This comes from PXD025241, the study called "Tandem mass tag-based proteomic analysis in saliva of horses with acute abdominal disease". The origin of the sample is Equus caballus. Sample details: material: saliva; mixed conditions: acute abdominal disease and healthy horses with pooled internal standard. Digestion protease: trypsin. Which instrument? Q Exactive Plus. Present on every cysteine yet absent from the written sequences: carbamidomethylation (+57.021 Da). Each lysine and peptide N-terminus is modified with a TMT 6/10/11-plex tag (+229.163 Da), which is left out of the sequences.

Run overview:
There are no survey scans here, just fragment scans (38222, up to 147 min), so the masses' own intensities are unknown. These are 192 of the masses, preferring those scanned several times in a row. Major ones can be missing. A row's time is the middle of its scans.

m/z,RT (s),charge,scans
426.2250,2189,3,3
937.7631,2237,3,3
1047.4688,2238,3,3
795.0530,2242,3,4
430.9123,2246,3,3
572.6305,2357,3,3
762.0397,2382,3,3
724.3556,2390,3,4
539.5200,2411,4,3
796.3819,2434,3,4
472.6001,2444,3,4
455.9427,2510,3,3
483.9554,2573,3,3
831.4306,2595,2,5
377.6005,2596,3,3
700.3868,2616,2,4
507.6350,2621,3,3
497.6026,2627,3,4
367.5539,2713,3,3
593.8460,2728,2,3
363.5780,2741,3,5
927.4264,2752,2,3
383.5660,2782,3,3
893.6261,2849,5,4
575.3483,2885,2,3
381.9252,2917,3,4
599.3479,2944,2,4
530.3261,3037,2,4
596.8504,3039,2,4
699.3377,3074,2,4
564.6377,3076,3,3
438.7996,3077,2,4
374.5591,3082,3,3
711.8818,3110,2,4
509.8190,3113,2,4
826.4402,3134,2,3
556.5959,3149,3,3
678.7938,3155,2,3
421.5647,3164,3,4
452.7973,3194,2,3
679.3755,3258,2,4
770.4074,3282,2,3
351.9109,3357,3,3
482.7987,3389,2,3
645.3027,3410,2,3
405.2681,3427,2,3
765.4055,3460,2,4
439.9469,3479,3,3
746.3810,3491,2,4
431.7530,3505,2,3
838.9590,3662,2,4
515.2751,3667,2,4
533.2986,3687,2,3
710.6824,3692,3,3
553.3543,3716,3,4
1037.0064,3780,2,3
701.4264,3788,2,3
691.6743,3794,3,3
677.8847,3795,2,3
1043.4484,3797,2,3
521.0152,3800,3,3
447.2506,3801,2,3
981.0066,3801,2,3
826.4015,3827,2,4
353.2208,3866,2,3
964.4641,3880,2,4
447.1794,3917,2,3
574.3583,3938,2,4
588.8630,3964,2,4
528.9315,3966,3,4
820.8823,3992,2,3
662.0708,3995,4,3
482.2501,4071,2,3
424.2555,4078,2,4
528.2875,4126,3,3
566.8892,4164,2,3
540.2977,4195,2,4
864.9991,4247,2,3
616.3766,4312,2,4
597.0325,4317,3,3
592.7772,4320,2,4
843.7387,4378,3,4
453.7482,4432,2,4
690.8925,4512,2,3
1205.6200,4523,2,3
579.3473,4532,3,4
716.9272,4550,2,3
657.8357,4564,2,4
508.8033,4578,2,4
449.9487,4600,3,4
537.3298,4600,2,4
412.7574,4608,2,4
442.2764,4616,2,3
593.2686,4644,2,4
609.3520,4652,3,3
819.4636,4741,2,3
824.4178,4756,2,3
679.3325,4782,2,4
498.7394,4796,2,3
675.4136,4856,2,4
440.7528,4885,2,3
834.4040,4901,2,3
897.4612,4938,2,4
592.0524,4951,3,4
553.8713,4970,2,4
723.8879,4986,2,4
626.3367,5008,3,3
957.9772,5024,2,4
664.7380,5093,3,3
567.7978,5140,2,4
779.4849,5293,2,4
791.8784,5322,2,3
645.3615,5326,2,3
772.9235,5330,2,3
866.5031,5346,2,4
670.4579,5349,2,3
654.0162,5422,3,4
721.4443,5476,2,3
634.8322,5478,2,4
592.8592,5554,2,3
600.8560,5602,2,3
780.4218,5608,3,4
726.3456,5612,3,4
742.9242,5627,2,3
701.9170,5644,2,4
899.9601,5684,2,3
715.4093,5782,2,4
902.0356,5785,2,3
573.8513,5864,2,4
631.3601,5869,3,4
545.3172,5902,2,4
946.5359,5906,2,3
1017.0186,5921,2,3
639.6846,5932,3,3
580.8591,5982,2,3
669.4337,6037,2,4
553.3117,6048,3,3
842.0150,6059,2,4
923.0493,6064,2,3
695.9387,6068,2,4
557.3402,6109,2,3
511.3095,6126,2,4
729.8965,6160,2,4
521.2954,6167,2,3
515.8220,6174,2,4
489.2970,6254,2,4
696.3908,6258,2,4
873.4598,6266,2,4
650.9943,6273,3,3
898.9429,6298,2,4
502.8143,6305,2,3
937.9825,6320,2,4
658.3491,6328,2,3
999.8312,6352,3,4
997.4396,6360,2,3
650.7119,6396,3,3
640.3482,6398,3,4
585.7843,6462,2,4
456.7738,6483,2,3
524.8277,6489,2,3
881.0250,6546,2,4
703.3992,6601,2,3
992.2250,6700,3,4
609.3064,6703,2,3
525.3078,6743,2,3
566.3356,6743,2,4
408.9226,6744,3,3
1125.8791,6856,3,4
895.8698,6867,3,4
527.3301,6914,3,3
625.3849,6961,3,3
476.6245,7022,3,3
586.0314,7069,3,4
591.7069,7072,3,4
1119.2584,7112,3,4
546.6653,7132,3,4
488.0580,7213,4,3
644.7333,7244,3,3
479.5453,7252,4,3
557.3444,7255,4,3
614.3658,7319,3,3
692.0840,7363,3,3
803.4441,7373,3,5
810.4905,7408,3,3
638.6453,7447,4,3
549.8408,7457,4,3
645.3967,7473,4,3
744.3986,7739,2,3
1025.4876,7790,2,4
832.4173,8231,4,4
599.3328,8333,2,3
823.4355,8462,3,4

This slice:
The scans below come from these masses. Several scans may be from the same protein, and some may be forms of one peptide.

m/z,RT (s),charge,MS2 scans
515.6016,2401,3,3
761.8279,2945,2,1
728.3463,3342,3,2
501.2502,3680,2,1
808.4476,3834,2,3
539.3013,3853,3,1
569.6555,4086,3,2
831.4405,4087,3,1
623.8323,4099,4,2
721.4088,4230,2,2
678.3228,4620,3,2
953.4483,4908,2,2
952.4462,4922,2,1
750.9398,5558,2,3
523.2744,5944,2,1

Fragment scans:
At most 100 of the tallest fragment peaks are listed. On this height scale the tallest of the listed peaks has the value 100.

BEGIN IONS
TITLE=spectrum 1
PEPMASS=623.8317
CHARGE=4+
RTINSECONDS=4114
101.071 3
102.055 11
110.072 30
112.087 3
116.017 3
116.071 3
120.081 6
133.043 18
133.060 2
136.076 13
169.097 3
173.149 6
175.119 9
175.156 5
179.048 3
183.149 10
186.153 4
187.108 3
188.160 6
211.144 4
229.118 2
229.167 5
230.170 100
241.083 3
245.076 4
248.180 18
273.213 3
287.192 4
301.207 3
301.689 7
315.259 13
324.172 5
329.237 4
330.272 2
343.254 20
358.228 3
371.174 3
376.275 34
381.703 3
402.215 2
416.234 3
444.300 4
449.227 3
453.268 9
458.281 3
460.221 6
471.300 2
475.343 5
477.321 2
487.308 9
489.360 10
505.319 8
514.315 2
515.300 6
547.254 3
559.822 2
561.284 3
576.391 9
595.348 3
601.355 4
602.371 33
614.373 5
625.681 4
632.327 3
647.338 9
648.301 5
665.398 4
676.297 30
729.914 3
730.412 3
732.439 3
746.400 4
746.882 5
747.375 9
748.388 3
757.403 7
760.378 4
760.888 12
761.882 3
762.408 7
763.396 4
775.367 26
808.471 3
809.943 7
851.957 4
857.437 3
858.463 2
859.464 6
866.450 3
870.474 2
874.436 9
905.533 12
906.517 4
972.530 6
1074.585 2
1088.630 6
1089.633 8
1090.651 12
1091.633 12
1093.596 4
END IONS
Proposed sequence: DDSEVVCEKPICPEK
Estimated probability: 99%
Runners-up: n/a
From: VWFD domain-containing protein (F6WJD5)
What each peak is:
m/z 376.28: y(1)
m/z 505.32: y(2)
m/z 602.37: y(3)
m/z 301.69: y(3)^2
m/z 762.41: y(4)
m/z 381.70: y(4)^2
m/z 972.53: y(6)
m/z 665.40: y(7)^2
m/z 729.91: y(8)^2
m/z 809.94: y(9)^2
m/z 859.46: y(10)^2
m/z 460.22: b(2)
m/z 547.25: b(3)
m/z 676.30: b(4)
m/z 775.37: b(5)
m/z 874.44: b(6)
m/z 760.89: b(9)^2
m/z 487.31: y(2)-18
m/z 858.46: y(5)-17
m/z 857.44: b(11)-17^2
m/z 648.30: a(4)
m/z 747.38: a(5)
m/z 371.17: int(PIC)
m/z 647.34: int(CEK)
m/z 102.06: imm. E
m/z 133.04: imm. C(cam)
m/z 230.17: whole tag
m/z 730.41: y(8)^2 isotope

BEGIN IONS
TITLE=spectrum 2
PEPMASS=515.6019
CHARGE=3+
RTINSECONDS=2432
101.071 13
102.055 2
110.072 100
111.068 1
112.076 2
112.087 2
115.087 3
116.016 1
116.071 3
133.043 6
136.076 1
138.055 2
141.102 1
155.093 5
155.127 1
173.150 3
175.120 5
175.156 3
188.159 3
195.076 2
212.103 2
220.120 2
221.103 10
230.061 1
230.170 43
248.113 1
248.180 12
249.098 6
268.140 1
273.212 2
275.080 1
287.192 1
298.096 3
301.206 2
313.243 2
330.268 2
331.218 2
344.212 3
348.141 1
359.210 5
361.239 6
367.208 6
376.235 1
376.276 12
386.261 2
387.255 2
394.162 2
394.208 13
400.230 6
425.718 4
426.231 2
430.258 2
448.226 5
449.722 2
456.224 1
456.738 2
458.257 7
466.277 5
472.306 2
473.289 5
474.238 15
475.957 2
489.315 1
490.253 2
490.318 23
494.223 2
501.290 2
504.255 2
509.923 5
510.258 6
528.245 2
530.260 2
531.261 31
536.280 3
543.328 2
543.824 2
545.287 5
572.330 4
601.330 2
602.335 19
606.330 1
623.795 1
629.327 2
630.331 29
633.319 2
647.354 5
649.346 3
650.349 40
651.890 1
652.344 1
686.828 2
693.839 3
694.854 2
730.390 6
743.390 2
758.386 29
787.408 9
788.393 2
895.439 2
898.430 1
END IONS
Proposed sequence: EDGVQHCNK
Estimated probability: 99%
Runners-up: n/a
From: VWFD domain-containing protein (F6WJD5)
What each peak is:
m/z 376.28: y(1)
m/z 490.32: y(2)
m/z 650.35: y(3)
m/z 787.41: y(4)
m/z 394.21: y(4)^2
m/z 536.28: y(7)^2
m/z 359.21: b(1)
m/z 474.24: b(2)
m/z 531.26: b(3)
m/z 630.33: b(4)
m/z 758.39: b(5)
m/z 895.44: b(6)
m/z 448.23: b(6)^2
m/z 528.25: b(7)^2
m/z 472.31: y(2)-18
m/z 473.29: y(2)-17
m/z 633.32: y(3)-17
m/z 898.43: y(5)-17
m/z 449.72: y(5)-17^2
m/z 456.22: b(2)-18
m/z 331.22: a(1)
m/z 602.34: a(4)
m/z 730.39: a(5)
m/z 509.92: precursor-17^3
m/z 275.08: int(CN)
m/z 298.10: int(HC)
m/z 101.07: imm. Q
m/z 102.06: imm. E
m/z 110.07: imm. H
m/z 133.04: imm. C(cam)
m/z 230.17: whole tag
m/z 510.26: precursor-17^3 isotope

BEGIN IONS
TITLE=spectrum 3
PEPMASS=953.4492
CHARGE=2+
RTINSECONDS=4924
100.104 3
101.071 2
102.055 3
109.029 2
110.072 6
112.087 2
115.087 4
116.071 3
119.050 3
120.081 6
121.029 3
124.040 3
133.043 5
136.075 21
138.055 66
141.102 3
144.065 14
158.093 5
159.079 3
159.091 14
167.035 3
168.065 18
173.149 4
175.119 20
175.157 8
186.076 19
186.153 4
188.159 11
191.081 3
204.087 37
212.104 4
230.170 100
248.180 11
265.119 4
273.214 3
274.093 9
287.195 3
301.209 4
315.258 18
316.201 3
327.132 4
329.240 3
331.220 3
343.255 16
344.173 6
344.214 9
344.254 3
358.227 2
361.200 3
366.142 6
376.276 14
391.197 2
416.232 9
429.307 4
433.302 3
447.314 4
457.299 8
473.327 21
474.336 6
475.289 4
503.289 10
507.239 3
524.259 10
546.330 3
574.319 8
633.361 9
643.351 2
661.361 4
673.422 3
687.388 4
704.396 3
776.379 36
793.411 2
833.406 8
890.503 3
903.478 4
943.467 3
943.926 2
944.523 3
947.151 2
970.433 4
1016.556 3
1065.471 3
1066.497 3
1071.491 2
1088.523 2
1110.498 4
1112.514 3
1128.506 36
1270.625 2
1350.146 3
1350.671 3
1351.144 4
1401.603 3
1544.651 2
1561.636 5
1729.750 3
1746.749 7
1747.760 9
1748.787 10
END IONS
Proposed sequence: LCASDGPGTYEYWR as its M+2 isotope
Estimated probability: 99%
Runners-up: n/a
From: VWFD domain-containing protein (F6WJD5)
What each peak is:
m/z 175.12: y(1)
m/z 361.20: y(2)
m/z 524.26: y(3)
m/z 1071.49: y(8)
m/z 1128.51: y(9)
m/z 1401.60: y(12)
m/z 1561.64: y(13)
m/z 343.26: b(1)
m/z 503.29: b(2)
m/z 574.32: b(3)
m/z 661.36: b(4)
m/z 776.38: b(5)
m/z 833.41: b(6)
m/z 1088.52: b(9)
m/z 1729.75: b(13)
m/z 158.09: y(1)-17
m/z 344.17: y(2)-17
m/z 507.24: y(3)-17
m/z 1110.50: y(9)-18
m/z 643.35: b(4)-18
m/z 315.26: a(1)
m/z 475.29: a(2)
m/z 546.33: a(3)
m/z 633.36: a(4)
m/z 943.93: precursor-17^2
m/z 212.10: int(GPG)
m/z 327.13: int(DGPG)
m/z 102.06: imm. E
m/z 112.09: imm. R-17
m/z 133.04: imm. C(cam)
m/z 136.08: imm. Y
m/z 159.09: imm. W
m/z 230.17: whole tag

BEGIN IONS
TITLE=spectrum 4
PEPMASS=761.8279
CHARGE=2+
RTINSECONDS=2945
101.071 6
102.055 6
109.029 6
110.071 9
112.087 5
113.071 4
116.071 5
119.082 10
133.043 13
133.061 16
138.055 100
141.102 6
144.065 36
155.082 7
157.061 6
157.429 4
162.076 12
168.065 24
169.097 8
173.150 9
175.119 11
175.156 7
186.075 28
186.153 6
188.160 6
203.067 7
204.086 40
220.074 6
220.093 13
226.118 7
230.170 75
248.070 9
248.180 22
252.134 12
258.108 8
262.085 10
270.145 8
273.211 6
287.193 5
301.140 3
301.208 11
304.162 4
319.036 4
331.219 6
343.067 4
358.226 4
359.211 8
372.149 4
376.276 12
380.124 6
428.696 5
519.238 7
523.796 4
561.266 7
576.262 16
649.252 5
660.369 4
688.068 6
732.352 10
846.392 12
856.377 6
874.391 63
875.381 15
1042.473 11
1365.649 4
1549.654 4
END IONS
Proposed sequence: ECGPSNPATCSN
Estimated probability: 99%
Runners-up: n/a
From: VWFD domain-containing protein (F6WJD5)
What each peak is:
m/z 133.06: y(1)
m/z 220.09: y(2)
m/z 380.12: y(3)
m/z 649.25: y(6)
m/z 359.21: b(1)
m/z 519.24: b(2)
m/z 576.26: b(3)
m/z 874.39: b(6)
m/z 1042.47: b(8)
m/z 203.07: y(2)-17
m/z 856.38: b(6)-18
m/z 331.22: a(1)
m/z 846.39: a(6)
m/z 252.13: int(PAT-18)
m/z 270.15: int(PAT)
m/z 102.06: imm. E
m/z 133.04: imm. C(cam)
m/z 230.17: whole tag

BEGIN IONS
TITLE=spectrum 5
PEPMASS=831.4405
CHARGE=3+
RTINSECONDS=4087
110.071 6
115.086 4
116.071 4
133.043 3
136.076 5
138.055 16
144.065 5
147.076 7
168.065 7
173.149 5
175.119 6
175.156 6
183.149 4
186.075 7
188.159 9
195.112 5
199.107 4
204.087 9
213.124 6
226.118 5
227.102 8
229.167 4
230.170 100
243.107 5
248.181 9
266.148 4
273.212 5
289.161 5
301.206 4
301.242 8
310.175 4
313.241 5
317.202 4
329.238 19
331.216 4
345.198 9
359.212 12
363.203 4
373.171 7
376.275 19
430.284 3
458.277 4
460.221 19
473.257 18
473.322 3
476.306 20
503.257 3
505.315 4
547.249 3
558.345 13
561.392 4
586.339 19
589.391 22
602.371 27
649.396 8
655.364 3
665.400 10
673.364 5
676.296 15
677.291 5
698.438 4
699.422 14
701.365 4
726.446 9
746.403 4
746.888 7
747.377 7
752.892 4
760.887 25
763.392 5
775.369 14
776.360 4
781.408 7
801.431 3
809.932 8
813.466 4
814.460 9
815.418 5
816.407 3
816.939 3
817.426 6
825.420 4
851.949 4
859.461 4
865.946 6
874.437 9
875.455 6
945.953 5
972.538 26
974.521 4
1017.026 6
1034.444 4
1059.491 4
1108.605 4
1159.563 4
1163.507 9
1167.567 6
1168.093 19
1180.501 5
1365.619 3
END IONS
Same neutral mass as scan 1, in a different charge state and at about the same time. The peaks in common include scan 1's b(9)^2, y(1), y(2), y(3), y(6), y(7)^2, y(9)^2 and y(10)^2.
Proposed sequence: DDSEVVCEKPICPEK
Estimated probability: 99%
Runners-up: n/a
From: VWFD domain-containing protein (F6WJD5)
What each peak is:
m/z 376.28: y(1)
m/z 505.32: y(2)
m/z 602.37: y(3)
m/z 972.54: y(6)
m/z 665.40: y(7)^2
m/z 809.93: y(9)^2
m/z 859.46: y(10)^2
m/z 1017.03: y(13)^2
m/z 345.20: b(1)
m/z 460.22: b(2)
m/z 547.25: b(3)
m/z 676.30: b(4)
m/z 775.37: b(5)
m/z 874.44: b(6)
m/z 1163.51: b(8)
m/z 760.89: b(9)^2
m/z 865.95: b(11)^2
m/z 945.95: b(12)^2
m/z 801.43: y(9)-17^2
m/z 317.20: a(1)
m/z 825.42: precursor-18^3
m/z 746.40: int(VCEK)
m/z 133.04: imm. C(cam)
m/z 230.17: whole tag

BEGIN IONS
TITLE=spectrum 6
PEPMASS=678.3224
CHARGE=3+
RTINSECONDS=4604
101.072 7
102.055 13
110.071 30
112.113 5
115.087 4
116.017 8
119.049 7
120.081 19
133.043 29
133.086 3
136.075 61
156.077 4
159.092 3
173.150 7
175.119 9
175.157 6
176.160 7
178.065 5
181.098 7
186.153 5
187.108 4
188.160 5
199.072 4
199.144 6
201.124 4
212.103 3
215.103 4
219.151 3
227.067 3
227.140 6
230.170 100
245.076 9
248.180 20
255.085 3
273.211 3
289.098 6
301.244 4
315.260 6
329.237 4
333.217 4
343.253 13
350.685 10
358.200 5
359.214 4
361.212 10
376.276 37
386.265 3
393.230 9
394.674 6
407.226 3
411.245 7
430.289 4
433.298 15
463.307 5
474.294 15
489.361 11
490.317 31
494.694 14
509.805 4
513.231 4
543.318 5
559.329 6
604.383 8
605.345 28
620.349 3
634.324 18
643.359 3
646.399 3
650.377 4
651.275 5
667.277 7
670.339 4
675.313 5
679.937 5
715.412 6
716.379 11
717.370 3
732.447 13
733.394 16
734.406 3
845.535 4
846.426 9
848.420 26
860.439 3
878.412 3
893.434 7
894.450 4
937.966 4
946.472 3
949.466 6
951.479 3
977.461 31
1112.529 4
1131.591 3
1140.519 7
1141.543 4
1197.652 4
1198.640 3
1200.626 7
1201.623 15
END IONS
Proposed sequence: MICVDEYCQN[Deamidated]GGK
Estimated probability: 90%
Runners-up: n/a
From: VWFD domain-containing protein (F6WJD5)
What each peak is:
m/z 376.28: y(1)
m/z 433.30: y(2)
m/z 490.32: y(3)
m/z 605.35: y(4)
m/z 893.43: y(6)
m/z 361.21: b(1)
m/z 474.29: b(2)
m/z 634.32: b(3)
m/z 733.39: b(4)
m/z 848.42: b(5)
m/z 977.46: b(6)
m/z 1140.52: b(7)
m/z 716.38: y(5)-17
m/z 333.22: a(1)
m/z 949.47: a(6)
m/z 1112.53: a(7)
m/z 101.07: imm. Q
m/z 102.06: imm. E
m/z 133.04: imm. C(cam)
m/z 136.08: imm. Y
m/z 230.17: whole tag

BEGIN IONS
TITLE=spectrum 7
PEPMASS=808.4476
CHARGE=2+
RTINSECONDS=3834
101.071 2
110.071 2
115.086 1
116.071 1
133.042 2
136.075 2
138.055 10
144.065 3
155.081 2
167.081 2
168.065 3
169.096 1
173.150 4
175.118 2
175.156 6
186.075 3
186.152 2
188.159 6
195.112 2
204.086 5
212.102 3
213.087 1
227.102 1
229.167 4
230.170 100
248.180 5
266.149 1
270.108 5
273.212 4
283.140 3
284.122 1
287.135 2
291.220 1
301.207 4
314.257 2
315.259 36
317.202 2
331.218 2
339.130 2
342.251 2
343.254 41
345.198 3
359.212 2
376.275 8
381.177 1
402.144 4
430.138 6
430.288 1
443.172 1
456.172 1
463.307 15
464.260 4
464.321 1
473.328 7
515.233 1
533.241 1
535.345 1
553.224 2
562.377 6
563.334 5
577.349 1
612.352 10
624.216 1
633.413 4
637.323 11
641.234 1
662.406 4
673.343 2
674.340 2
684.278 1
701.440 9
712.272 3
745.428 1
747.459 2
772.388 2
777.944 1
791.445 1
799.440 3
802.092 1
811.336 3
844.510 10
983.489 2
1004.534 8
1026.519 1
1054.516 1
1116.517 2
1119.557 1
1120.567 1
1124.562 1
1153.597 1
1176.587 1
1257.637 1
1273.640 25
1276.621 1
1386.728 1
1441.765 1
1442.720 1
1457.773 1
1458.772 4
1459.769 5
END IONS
Proposed sequence: IPGDCPNAVSK
Estimated probability: 99%
Runners-up: n/a
From: VWFD domain-containing protein (F6WJD5)
What each peak is:
m/z 376.28: y(1)
m/z 463.31: y(2)
m/z 562.38: y(3)
m/z 633.41: y(4)
m/z 747.46: y(5)
m/z 844.51: y(6)
m/z 1004.53: y(7)
m/z 1119.56: y(8)
m/z 1176.59: y(9)
m/z 1273.64: y(10)
m/z 637.32: y(10)^2
m/z 343.25: b(1)
m/z 612.35: b(4)
m/z 772.39: b(5)
m/z 983.49: b(7)
m/z 1054.52: b(8)
m/z 1153.60: b(9)
m/z 315.26: a(1)
m/z 1026.52: a(8)
m/z 799.44: precursor-18^2
m/z 270.11: int(PGD)
m/z 283.14: int(PNA)
m/z 430.14: int(PGDC)
m/z 443.17: int(CPNA)
m/z 641.23: int(PGDCPN)
m/z 133.04: imm. C(cam)
m/z 230.17: whole tag
m/z 1120.57: y(8) isotope

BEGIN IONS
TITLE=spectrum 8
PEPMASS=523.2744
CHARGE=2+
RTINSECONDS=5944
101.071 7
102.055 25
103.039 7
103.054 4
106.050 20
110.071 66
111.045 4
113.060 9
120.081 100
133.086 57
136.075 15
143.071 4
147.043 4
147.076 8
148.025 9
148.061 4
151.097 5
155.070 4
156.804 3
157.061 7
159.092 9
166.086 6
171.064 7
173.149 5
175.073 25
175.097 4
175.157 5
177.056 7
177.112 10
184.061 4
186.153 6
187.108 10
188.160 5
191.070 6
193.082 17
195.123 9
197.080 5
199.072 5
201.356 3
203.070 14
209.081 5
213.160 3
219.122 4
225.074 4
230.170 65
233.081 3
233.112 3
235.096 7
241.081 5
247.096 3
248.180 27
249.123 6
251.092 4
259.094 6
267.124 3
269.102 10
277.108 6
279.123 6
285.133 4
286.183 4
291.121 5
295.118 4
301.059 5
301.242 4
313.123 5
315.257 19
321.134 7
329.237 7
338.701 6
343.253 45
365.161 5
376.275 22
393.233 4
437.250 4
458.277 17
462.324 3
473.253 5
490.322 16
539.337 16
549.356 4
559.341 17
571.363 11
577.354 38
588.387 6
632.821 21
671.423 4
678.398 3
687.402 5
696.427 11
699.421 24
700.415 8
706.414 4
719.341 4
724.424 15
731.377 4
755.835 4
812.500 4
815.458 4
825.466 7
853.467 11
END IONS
Proposed sequence: IFSFESS
Estimated probability: 98%
Runners-up: n/a
From: VWFD domain-containing protein (F6WJD5)
What each peak is:
m/z 106.05: y(1)
m/z 193.08: y(2)
m/z 343.25: b(1)
m/z 490.32: b(2)
m/z 577.35: b(3)
m/z 724.42: b(4)
m/z 853.47: b(5)
m/z 175.07: y(2)-18
m/z 559.34: b(3)-18
m/z 706.41: b(4)-18
m/z 315.26: a(1)
m/z 462.32: a(2)
m/z 549.36: a(3)
m/z 696.43: a(4)
m/z 825.47: a(5)
m/z 102.06: imm. E
m/z 120.08: imm. F
m/z 230.17: whole tag

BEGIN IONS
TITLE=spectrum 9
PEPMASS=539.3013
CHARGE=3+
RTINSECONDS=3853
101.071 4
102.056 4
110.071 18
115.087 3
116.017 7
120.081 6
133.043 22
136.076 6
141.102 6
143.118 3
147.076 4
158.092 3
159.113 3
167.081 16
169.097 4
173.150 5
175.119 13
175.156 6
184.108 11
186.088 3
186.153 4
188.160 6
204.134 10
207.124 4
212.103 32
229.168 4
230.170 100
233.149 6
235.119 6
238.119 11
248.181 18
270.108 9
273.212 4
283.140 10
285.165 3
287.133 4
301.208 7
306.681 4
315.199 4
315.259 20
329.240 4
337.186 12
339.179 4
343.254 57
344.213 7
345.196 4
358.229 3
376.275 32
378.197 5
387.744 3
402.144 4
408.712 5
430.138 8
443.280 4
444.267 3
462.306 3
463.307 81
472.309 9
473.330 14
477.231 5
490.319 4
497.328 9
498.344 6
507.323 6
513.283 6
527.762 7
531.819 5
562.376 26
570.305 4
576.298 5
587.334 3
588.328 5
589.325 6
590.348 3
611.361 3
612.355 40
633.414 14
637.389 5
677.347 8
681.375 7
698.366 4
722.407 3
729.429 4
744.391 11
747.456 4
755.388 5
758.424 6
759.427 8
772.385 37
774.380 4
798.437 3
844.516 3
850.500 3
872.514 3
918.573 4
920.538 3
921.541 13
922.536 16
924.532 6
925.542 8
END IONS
The same neutral mass as scan 7, in a different charge state and at about the same time. The peaks in common include scan 7's b(4), b(5), y(1), y(2), y(3), y(4), y(5) and y(6).
Proposed sequence: IPGDCPNAVSK
Estimated probability: 99%
Runners-up: n/a
From: VWFD domain-containing protein (F6WJD5)
What each peak is:
m/z 376.28: y(1)
m/z 463.31: y(2)
m/z 562.38: y(3)
m/z 633.41: y(4)
m/z 747.46: y(5)
m/z 844.52: y(6)
m/z 343.25: b(1)
m/z 497.33: b(3)
m/z 612.36: b(4)
m/z 772.39: b(5)
m/z 315.26: a(1)
m/z 744.39: a(5)
m/z 270.11: int(PGD)
m/z 283.14: int(PNA)
m/z 430.14: int(PGDC)
m/z 133.04: imm. C(cam)
m/z 230.17: whole tag

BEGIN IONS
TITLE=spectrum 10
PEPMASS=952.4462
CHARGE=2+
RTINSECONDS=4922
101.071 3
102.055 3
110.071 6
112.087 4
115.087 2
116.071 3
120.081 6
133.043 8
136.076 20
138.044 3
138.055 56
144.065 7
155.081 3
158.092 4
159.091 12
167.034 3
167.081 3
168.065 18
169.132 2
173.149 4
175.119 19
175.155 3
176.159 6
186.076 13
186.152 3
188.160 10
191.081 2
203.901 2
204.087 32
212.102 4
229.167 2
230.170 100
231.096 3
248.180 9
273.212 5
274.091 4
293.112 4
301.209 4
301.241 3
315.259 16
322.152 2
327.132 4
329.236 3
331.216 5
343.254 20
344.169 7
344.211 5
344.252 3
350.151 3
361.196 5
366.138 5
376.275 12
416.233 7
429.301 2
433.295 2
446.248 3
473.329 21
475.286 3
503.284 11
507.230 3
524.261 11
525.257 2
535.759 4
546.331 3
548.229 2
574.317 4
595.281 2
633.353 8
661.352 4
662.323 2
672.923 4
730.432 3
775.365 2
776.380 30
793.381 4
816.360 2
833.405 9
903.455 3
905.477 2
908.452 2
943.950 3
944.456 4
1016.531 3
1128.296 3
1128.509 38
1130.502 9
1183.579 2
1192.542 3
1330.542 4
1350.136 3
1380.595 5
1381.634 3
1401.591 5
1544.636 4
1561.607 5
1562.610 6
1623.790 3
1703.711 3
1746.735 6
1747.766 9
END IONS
Proposed sequence: LCASDGPGTYEYWR
Estimated probability: 99%
Runners-up: n/a
From: VWFD domain-containing protein (F6WJD5)
What each peak is:
m/z 175.12: y(1)
m/z 361.20: y(2)
m/z 524.26: y(3)
m/z 816.36: y(5)
m/z 1128.51: y(9)
m/z 1401.59: y(12)
m/z 343.25: b(1)
m/z 503.28: b(2)
m/z 574.32: b(3)
m/z 661.35: b(4)
m/z 776.38: b(5)
m/z 833.41: b(6)
m/z 158.09: y(1)-17
m/z 344.17: y(2)-17
m/z 507.23: y(3)-17
m/z 315.26: a(1)
m/z 475.29: a(2)
m/z 546.33: a(3)
m/z 212.10: int(GPG)
m/z 327.13: int(DGPG)
m/z 102.06: imm. E
m/z 112.09: imm. R-17
m/z 133.04: imm. C(cam)
m/z 136.08: imm. Y
m/z 159.09: imm. W
m/z 230.17: whole tag

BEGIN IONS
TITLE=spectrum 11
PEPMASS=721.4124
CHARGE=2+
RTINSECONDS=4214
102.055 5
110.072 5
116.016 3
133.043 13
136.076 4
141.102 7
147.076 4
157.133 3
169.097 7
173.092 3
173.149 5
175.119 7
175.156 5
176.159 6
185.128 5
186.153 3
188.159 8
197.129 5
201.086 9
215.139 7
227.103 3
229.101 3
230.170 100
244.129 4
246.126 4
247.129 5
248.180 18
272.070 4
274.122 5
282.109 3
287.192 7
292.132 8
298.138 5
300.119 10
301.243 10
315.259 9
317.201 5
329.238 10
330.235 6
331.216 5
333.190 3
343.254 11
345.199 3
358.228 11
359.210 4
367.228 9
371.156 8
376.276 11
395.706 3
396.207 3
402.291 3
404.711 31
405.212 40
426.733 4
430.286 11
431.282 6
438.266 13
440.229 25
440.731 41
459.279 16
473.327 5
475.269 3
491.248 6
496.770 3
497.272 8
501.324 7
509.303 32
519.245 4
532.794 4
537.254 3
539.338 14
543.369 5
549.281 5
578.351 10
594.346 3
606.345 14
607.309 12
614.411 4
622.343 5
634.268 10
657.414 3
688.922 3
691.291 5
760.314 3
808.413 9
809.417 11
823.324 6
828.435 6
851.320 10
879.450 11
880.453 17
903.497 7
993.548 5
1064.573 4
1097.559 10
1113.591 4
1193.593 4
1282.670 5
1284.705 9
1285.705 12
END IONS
Proposed sequence: VTALSSDYK
Estimated probability: 45%
Runners-up: anything else (55%)
From: VWFD domain-containing protein (F6WJD5), if the peptide is right
What each peak is:
m/z 376.28: y(1)
m/z 539.34: y(2)
m/z 828.44: y(5)
m/z 1113.59: y(8)
m/z 329.24: b(1)
m/z 430.29: b(2)
m/z 501.32: b(3)
m/z 614.41: b(4)
m/z 903.50: b(7)
m/z 301.24: a(1)
m/z 402.29: a(2)
m/z 473.33: a(3)
m/z 136.08: imm. Y
m/z 230.17: whole tag

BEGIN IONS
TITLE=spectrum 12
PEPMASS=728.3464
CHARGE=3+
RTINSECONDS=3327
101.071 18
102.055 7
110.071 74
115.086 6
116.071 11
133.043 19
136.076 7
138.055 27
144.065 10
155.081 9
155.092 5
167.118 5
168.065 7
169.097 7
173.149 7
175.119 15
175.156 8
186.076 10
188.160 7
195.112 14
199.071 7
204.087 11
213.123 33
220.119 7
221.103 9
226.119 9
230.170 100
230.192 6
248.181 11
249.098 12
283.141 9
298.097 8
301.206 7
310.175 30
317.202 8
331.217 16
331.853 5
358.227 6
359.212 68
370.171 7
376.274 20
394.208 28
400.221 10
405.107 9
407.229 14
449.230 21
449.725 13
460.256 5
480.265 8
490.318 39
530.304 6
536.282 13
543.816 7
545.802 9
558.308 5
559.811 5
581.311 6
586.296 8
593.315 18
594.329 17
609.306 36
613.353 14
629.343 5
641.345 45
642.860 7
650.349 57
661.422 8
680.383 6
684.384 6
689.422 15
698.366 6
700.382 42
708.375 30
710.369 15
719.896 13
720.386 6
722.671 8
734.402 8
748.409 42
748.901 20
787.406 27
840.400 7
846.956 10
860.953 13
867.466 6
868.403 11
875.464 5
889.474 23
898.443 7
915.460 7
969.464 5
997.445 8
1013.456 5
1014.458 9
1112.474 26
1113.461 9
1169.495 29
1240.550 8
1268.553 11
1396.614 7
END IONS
Relative to scan 2, the neutral mass is about 638.23 Da heavier. Shared peaks include scan 2's y(1), y(2), y(3), y(4), y(4)^2 and y(7)^2. Shifted by that mass: scan 2's b(1) to 997.45 (b(6) here), b(2) to 1112.47 (b(7) here), b(3) to 1169.50 (b(8) here), b(4) to 1268.55 (b(9) here), b(5) to 1396.61 (b(10) here).
Proposed sequence: SYEVCEDGVQHCNK
Estimated probability: 99%
Runners-up: n/a
From: VWFD domain-containing protein (F6WJD5)
What each peak is:
m/z 376.27: y(1)
m/z 490.32: y(2)
m/z 650.35: y(3)
m/z 787.41: y(4)
m/z 394.21: y(4)^2
m/z 915.46: y(5)
m/z 536.28: y(7)^2
m/z 317.20: b(1)
m/z 480.27: b(2)
m/z 609.31: b(3)
m/z 708.38: b(4)
m/z 868.40: b(5)
m/z 997.45: b(6)
m/z 1112.47: b(7)
m/z 1169.50: b(8)
m/z 1268.55: b(9)
m/z 1396.61: b(10)
m/z 898.44: y(5)-17
m/z 449.73: y(5)-17^2
m/z 581.31: a(3)
m/z 680.38: a(4)
m/z 722.67: precursor-17^3
m/z 405.11: int(CED)
m/z 101.07: imm. Q
m/z 102.06: imm. E
m/z 110.07: imm. H
m/z 133.04: imm. C(cam)
m/z 136.08: imm. Y
m/z 230.17: whole tag

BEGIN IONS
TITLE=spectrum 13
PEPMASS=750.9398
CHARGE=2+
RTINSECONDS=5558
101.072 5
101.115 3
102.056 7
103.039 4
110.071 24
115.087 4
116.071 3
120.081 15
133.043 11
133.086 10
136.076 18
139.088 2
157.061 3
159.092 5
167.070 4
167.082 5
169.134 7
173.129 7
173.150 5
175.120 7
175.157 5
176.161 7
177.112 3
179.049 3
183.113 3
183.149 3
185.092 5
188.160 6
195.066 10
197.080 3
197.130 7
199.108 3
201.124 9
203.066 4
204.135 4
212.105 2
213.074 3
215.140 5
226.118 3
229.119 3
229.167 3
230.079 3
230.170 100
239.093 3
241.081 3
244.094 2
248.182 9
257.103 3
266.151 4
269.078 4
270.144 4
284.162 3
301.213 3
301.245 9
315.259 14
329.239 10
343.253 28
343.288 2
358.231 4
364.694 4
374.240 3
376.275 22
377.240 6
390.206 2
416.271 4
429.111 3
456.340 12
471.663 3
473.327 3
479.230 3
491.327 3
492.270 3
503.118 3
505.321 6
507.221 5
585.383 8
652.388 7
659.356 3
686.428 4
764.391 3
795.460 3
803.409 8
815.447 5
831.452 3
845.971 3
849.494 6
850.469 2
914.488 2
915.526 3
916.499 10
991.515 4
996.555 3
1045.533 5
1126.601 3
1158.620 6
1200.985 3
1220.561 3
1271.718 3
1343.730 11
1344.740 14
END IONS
Proposed sequence: IIETYFEK
Estimated probability: 90%
Runners-up: n/a
From: VWFD domain-containing protein (F6WJD5)
What each peak is:
m/z 376.28: y(1)
m/z 505.32: y(2)
m/z 652.39: y(3)
m/z 815.45: y(4)
m/z 916.50: y(5)
m/z 1045.53: y(6)
m/z 1158.62: y(7)
m/z 343.25: b(1)
m/z 456.34: b(2)
m/z 585.38: b(3)
m/z 686.43: b(4)
m/z 849.49: b(5)
m/z 996.56: b(6)
m/z 315.26: a(1)
m/z 102.06: imm. E
m/z 120.08: imm. F
m/z 136.08: imm. Y
m/z 230.17: whole tag

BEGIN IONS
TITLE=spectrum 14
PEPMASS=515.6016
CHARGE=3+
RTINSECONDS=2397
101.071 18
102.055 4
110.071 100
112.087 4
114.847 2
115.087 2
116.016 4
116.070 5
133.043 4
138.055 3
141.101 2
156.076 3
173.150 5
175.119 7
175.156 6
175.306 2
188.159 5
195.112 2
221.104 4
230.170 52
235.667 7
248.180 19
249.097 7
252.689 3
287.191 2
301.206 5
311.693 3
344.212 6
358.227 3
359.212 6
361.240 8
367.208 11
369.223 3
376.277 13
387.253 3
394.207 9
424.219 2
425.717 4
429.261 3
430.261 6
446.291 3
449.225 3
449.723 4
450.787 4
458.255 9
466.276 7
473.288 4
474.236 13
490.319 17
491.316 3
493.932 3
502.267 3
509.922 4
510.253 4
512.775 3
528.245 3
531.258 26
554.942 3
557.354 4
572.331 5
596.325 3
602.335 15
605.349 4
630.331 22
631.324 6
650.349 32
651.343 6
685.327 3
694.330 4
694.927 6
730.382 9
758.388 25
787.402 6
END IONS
The same precursor as scan 2. Recurring here: scan 2's b(4), b(5), b(7)^2, y(1), y(2), y(3), y(4) and y(4)^2.
Proposed sequence: EDGVQHCNK
Estimated probability: 99%
Runners-up: n/a
From: VWFD domain-containing protein (F6WJD5)
What each peak is:
m/z 376.28: y(1)
m/z 490.32: y(2)
m/z 650.35: y(3)
m/z 787.40: y(4)
m/z 394.21: y(4)^2
m/z 359.21: b(1)
m/z 474.24: b(2)
m/z 531.26: b(3)
m/z 630.33: b(4)
m/z 758.39: b(5)
m/z 528.25: b(7)^2
m/z 473.29: y(2)-17
m/z 449.72: y(5)-17^2
m/z 602.34: a(4)
m/z 509.92: precursor-17^3
m/z 101.07: imm. Q
m/z 102.06: imm. E
m/z 110.07: imm. H
m/z 133.04: imm. C(cam)
m/z 230.17: whole tag
m/z 510.25: precursor-17^3 isotope

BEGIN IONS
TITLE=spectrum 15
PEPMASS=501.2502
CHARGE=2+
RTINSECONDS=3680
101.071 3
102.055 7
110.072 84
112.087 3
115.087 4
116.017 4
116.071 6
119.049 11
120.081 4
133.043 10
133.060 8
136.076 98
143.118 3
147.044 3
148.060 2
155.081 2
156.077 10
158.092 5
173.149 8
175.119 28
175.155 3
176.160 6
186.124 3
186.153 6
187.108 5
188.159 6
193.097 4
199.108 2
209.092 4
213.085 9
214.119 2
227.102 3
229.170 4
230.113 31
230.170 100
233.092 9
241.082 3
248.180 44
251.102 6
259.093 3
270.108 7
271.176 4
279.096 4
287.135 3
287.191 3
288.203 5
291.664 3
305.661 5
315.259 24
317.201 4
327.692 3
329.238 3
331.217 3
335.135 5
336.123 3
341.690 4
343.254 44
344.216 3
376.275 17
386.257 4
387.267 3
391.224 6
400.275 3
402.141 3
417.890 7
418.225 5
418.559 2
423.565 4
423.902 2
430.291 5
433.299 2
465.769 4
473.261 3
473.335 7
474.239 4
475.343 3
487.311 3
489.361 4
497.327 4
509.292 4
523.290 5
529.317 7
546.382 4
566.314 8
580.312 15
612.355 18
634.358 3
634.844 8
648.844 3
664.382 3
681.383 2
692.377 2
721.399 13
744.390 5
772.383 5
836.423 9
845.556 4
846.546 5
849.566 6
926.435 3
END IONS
Against scan 7, the neutral mass is about 614.39 Da lighter. Recurring here: that scan's b(1), b(4) and b(5). Moved by the same mass: that scan's y(5) to 133.06 (y(1) here), y(6) to 230.11 (y(2) here).
Proposed sequence: IPGDCPN
Estimated probability: 90%
Runners-up: n/a
From: VWFD domain-containing protein (F6WJD5)
What each peak is:
m/z 133.06: y(1)
m/z 230.11: y(2)
m/z 343.25: b(1)
m/z 497.33: b(3)
m/z 612.36: b(4)
m/z 772.38: b(5)
m/z 213.09: y(2)-17
m/z 315.26: a(1)
m/z 744.39: a(5)
m/z 133.04: imm. C(cam)
m/z 230.17: whole tag

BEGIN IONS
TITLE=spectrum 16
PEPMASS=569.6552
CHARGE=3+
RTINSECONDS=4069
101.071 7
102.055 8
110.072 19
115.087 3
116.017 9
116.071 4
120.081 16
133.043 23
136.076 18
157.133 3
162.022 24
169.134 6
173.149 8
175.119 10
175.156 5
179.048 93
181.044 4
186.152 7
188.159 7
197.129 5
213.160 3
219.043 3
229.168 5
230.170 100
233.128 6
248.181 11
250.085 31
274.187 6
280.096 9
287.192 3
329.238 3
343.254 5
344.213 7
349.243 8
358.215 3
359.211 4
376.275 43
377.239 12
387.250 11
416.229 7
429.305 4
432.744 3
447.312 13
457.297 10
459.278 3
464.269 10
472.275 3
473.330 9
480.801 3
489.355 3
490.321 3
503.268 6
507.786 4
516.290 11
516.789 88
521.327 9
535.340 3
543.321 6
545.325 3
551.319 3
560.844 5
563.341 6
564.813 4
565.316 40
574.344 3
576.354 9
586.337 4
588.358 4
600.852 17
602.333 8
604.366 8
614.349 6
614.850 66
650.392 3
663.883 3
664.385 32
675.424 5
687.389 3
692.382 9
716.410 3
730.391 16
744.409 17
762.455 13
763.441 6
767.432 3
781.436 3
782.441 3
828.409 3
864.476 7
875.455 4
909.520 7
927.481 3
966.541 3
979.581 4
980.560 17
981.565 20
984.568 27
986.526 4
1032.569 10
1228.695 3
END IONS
Proposed sequence: GESVQIPYNNK
Estimated probability: 90%
Runners-up: n/a
From: VWFD domain-containing protein (F6WJD5)
What each peak is:
m/z 376.28: y(1)
m/z 490.32: y(2)
m/z 604.37: y(3)
m/z 767.43: y(4)
m/z 864.48: y(5)
m/z 432.74: y(5)^2
m/z 287.19: b(1)
m/z 416.23: b(2)
m/z 503.27: b(3)
m/z 602.33: b(4)
m/z 730.39: b(5)
m/z 574.34: a(4)
m/z 101.07: imm. Q
m/z 102.06: imm. E
m/z 136.08: imm. Y
m/z 230.17: whole tag

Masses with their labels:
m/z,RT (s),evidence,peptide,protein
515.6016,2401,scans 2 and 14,EDGVQHCNK,VWFD domain-containing protein (F6WJD5)
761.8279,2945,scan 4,ECGPSNPATCSN,VWFD domain-containing protein (F6WJD5)
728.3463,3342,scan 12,SYEVCEDGVQHCNK,VWFD domain-containing protein (F6WJD5)
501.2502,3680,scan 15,IPGDCPN,VWFD domain-containing protein (F6WJD5)
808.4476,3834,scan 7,IPGDCPNAVSK,VWFD domain-containing protein (F6WJD5)
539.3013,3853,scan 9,IPGDCPNAVSK,VWFD domain-containing protein (F6WJD5)
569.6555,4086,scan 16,GESVQIPYNNK,VWFD domain-containing protein (F6WJD5)
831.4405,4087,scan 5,DDSEVVCEKPICPEK,VWFD domain-containing protein (F6WJD5)
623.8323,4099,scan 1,DDSEVVCEKPICPEK,VWFD domain-containing protein (F6WJD5)
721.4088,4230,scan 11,VTALSSDYK (only a guess),"VWFD domain-containing protein (F6WJD5), if the peptide is right"
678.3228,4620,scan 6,MICVDEYCQN[Deamidated]GGK,VWFD domain-containing protein (F6WJD5)
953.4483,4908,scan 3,LCASDGPGTYEYWR as its M+2 isotope,VWFD domain-containing protein (F6WJD5)
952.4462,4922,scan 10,LCASDGPGTYEYWR,VWFD domain-containing protein (F6WJD5)
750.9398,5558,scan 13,IIETYFEK,VWFD domain-containing protein (F6WJD5)
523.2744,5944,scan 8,IFSFESS,VWFD domain-containing protein (F6WJD5)

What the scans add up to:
- Scans 1, 2, 3, 4, 5, 6, 7, 8, 9, 10, 12, 13, 14, 15 and 16: 11 peptides of VWFD domain-containing protein (F6WJD5). These scans cover residues 66-72, 123-133, 197-229, 242-254, 267-295 and 300-311 of its 1719 residues. Scan 11 may belong here too.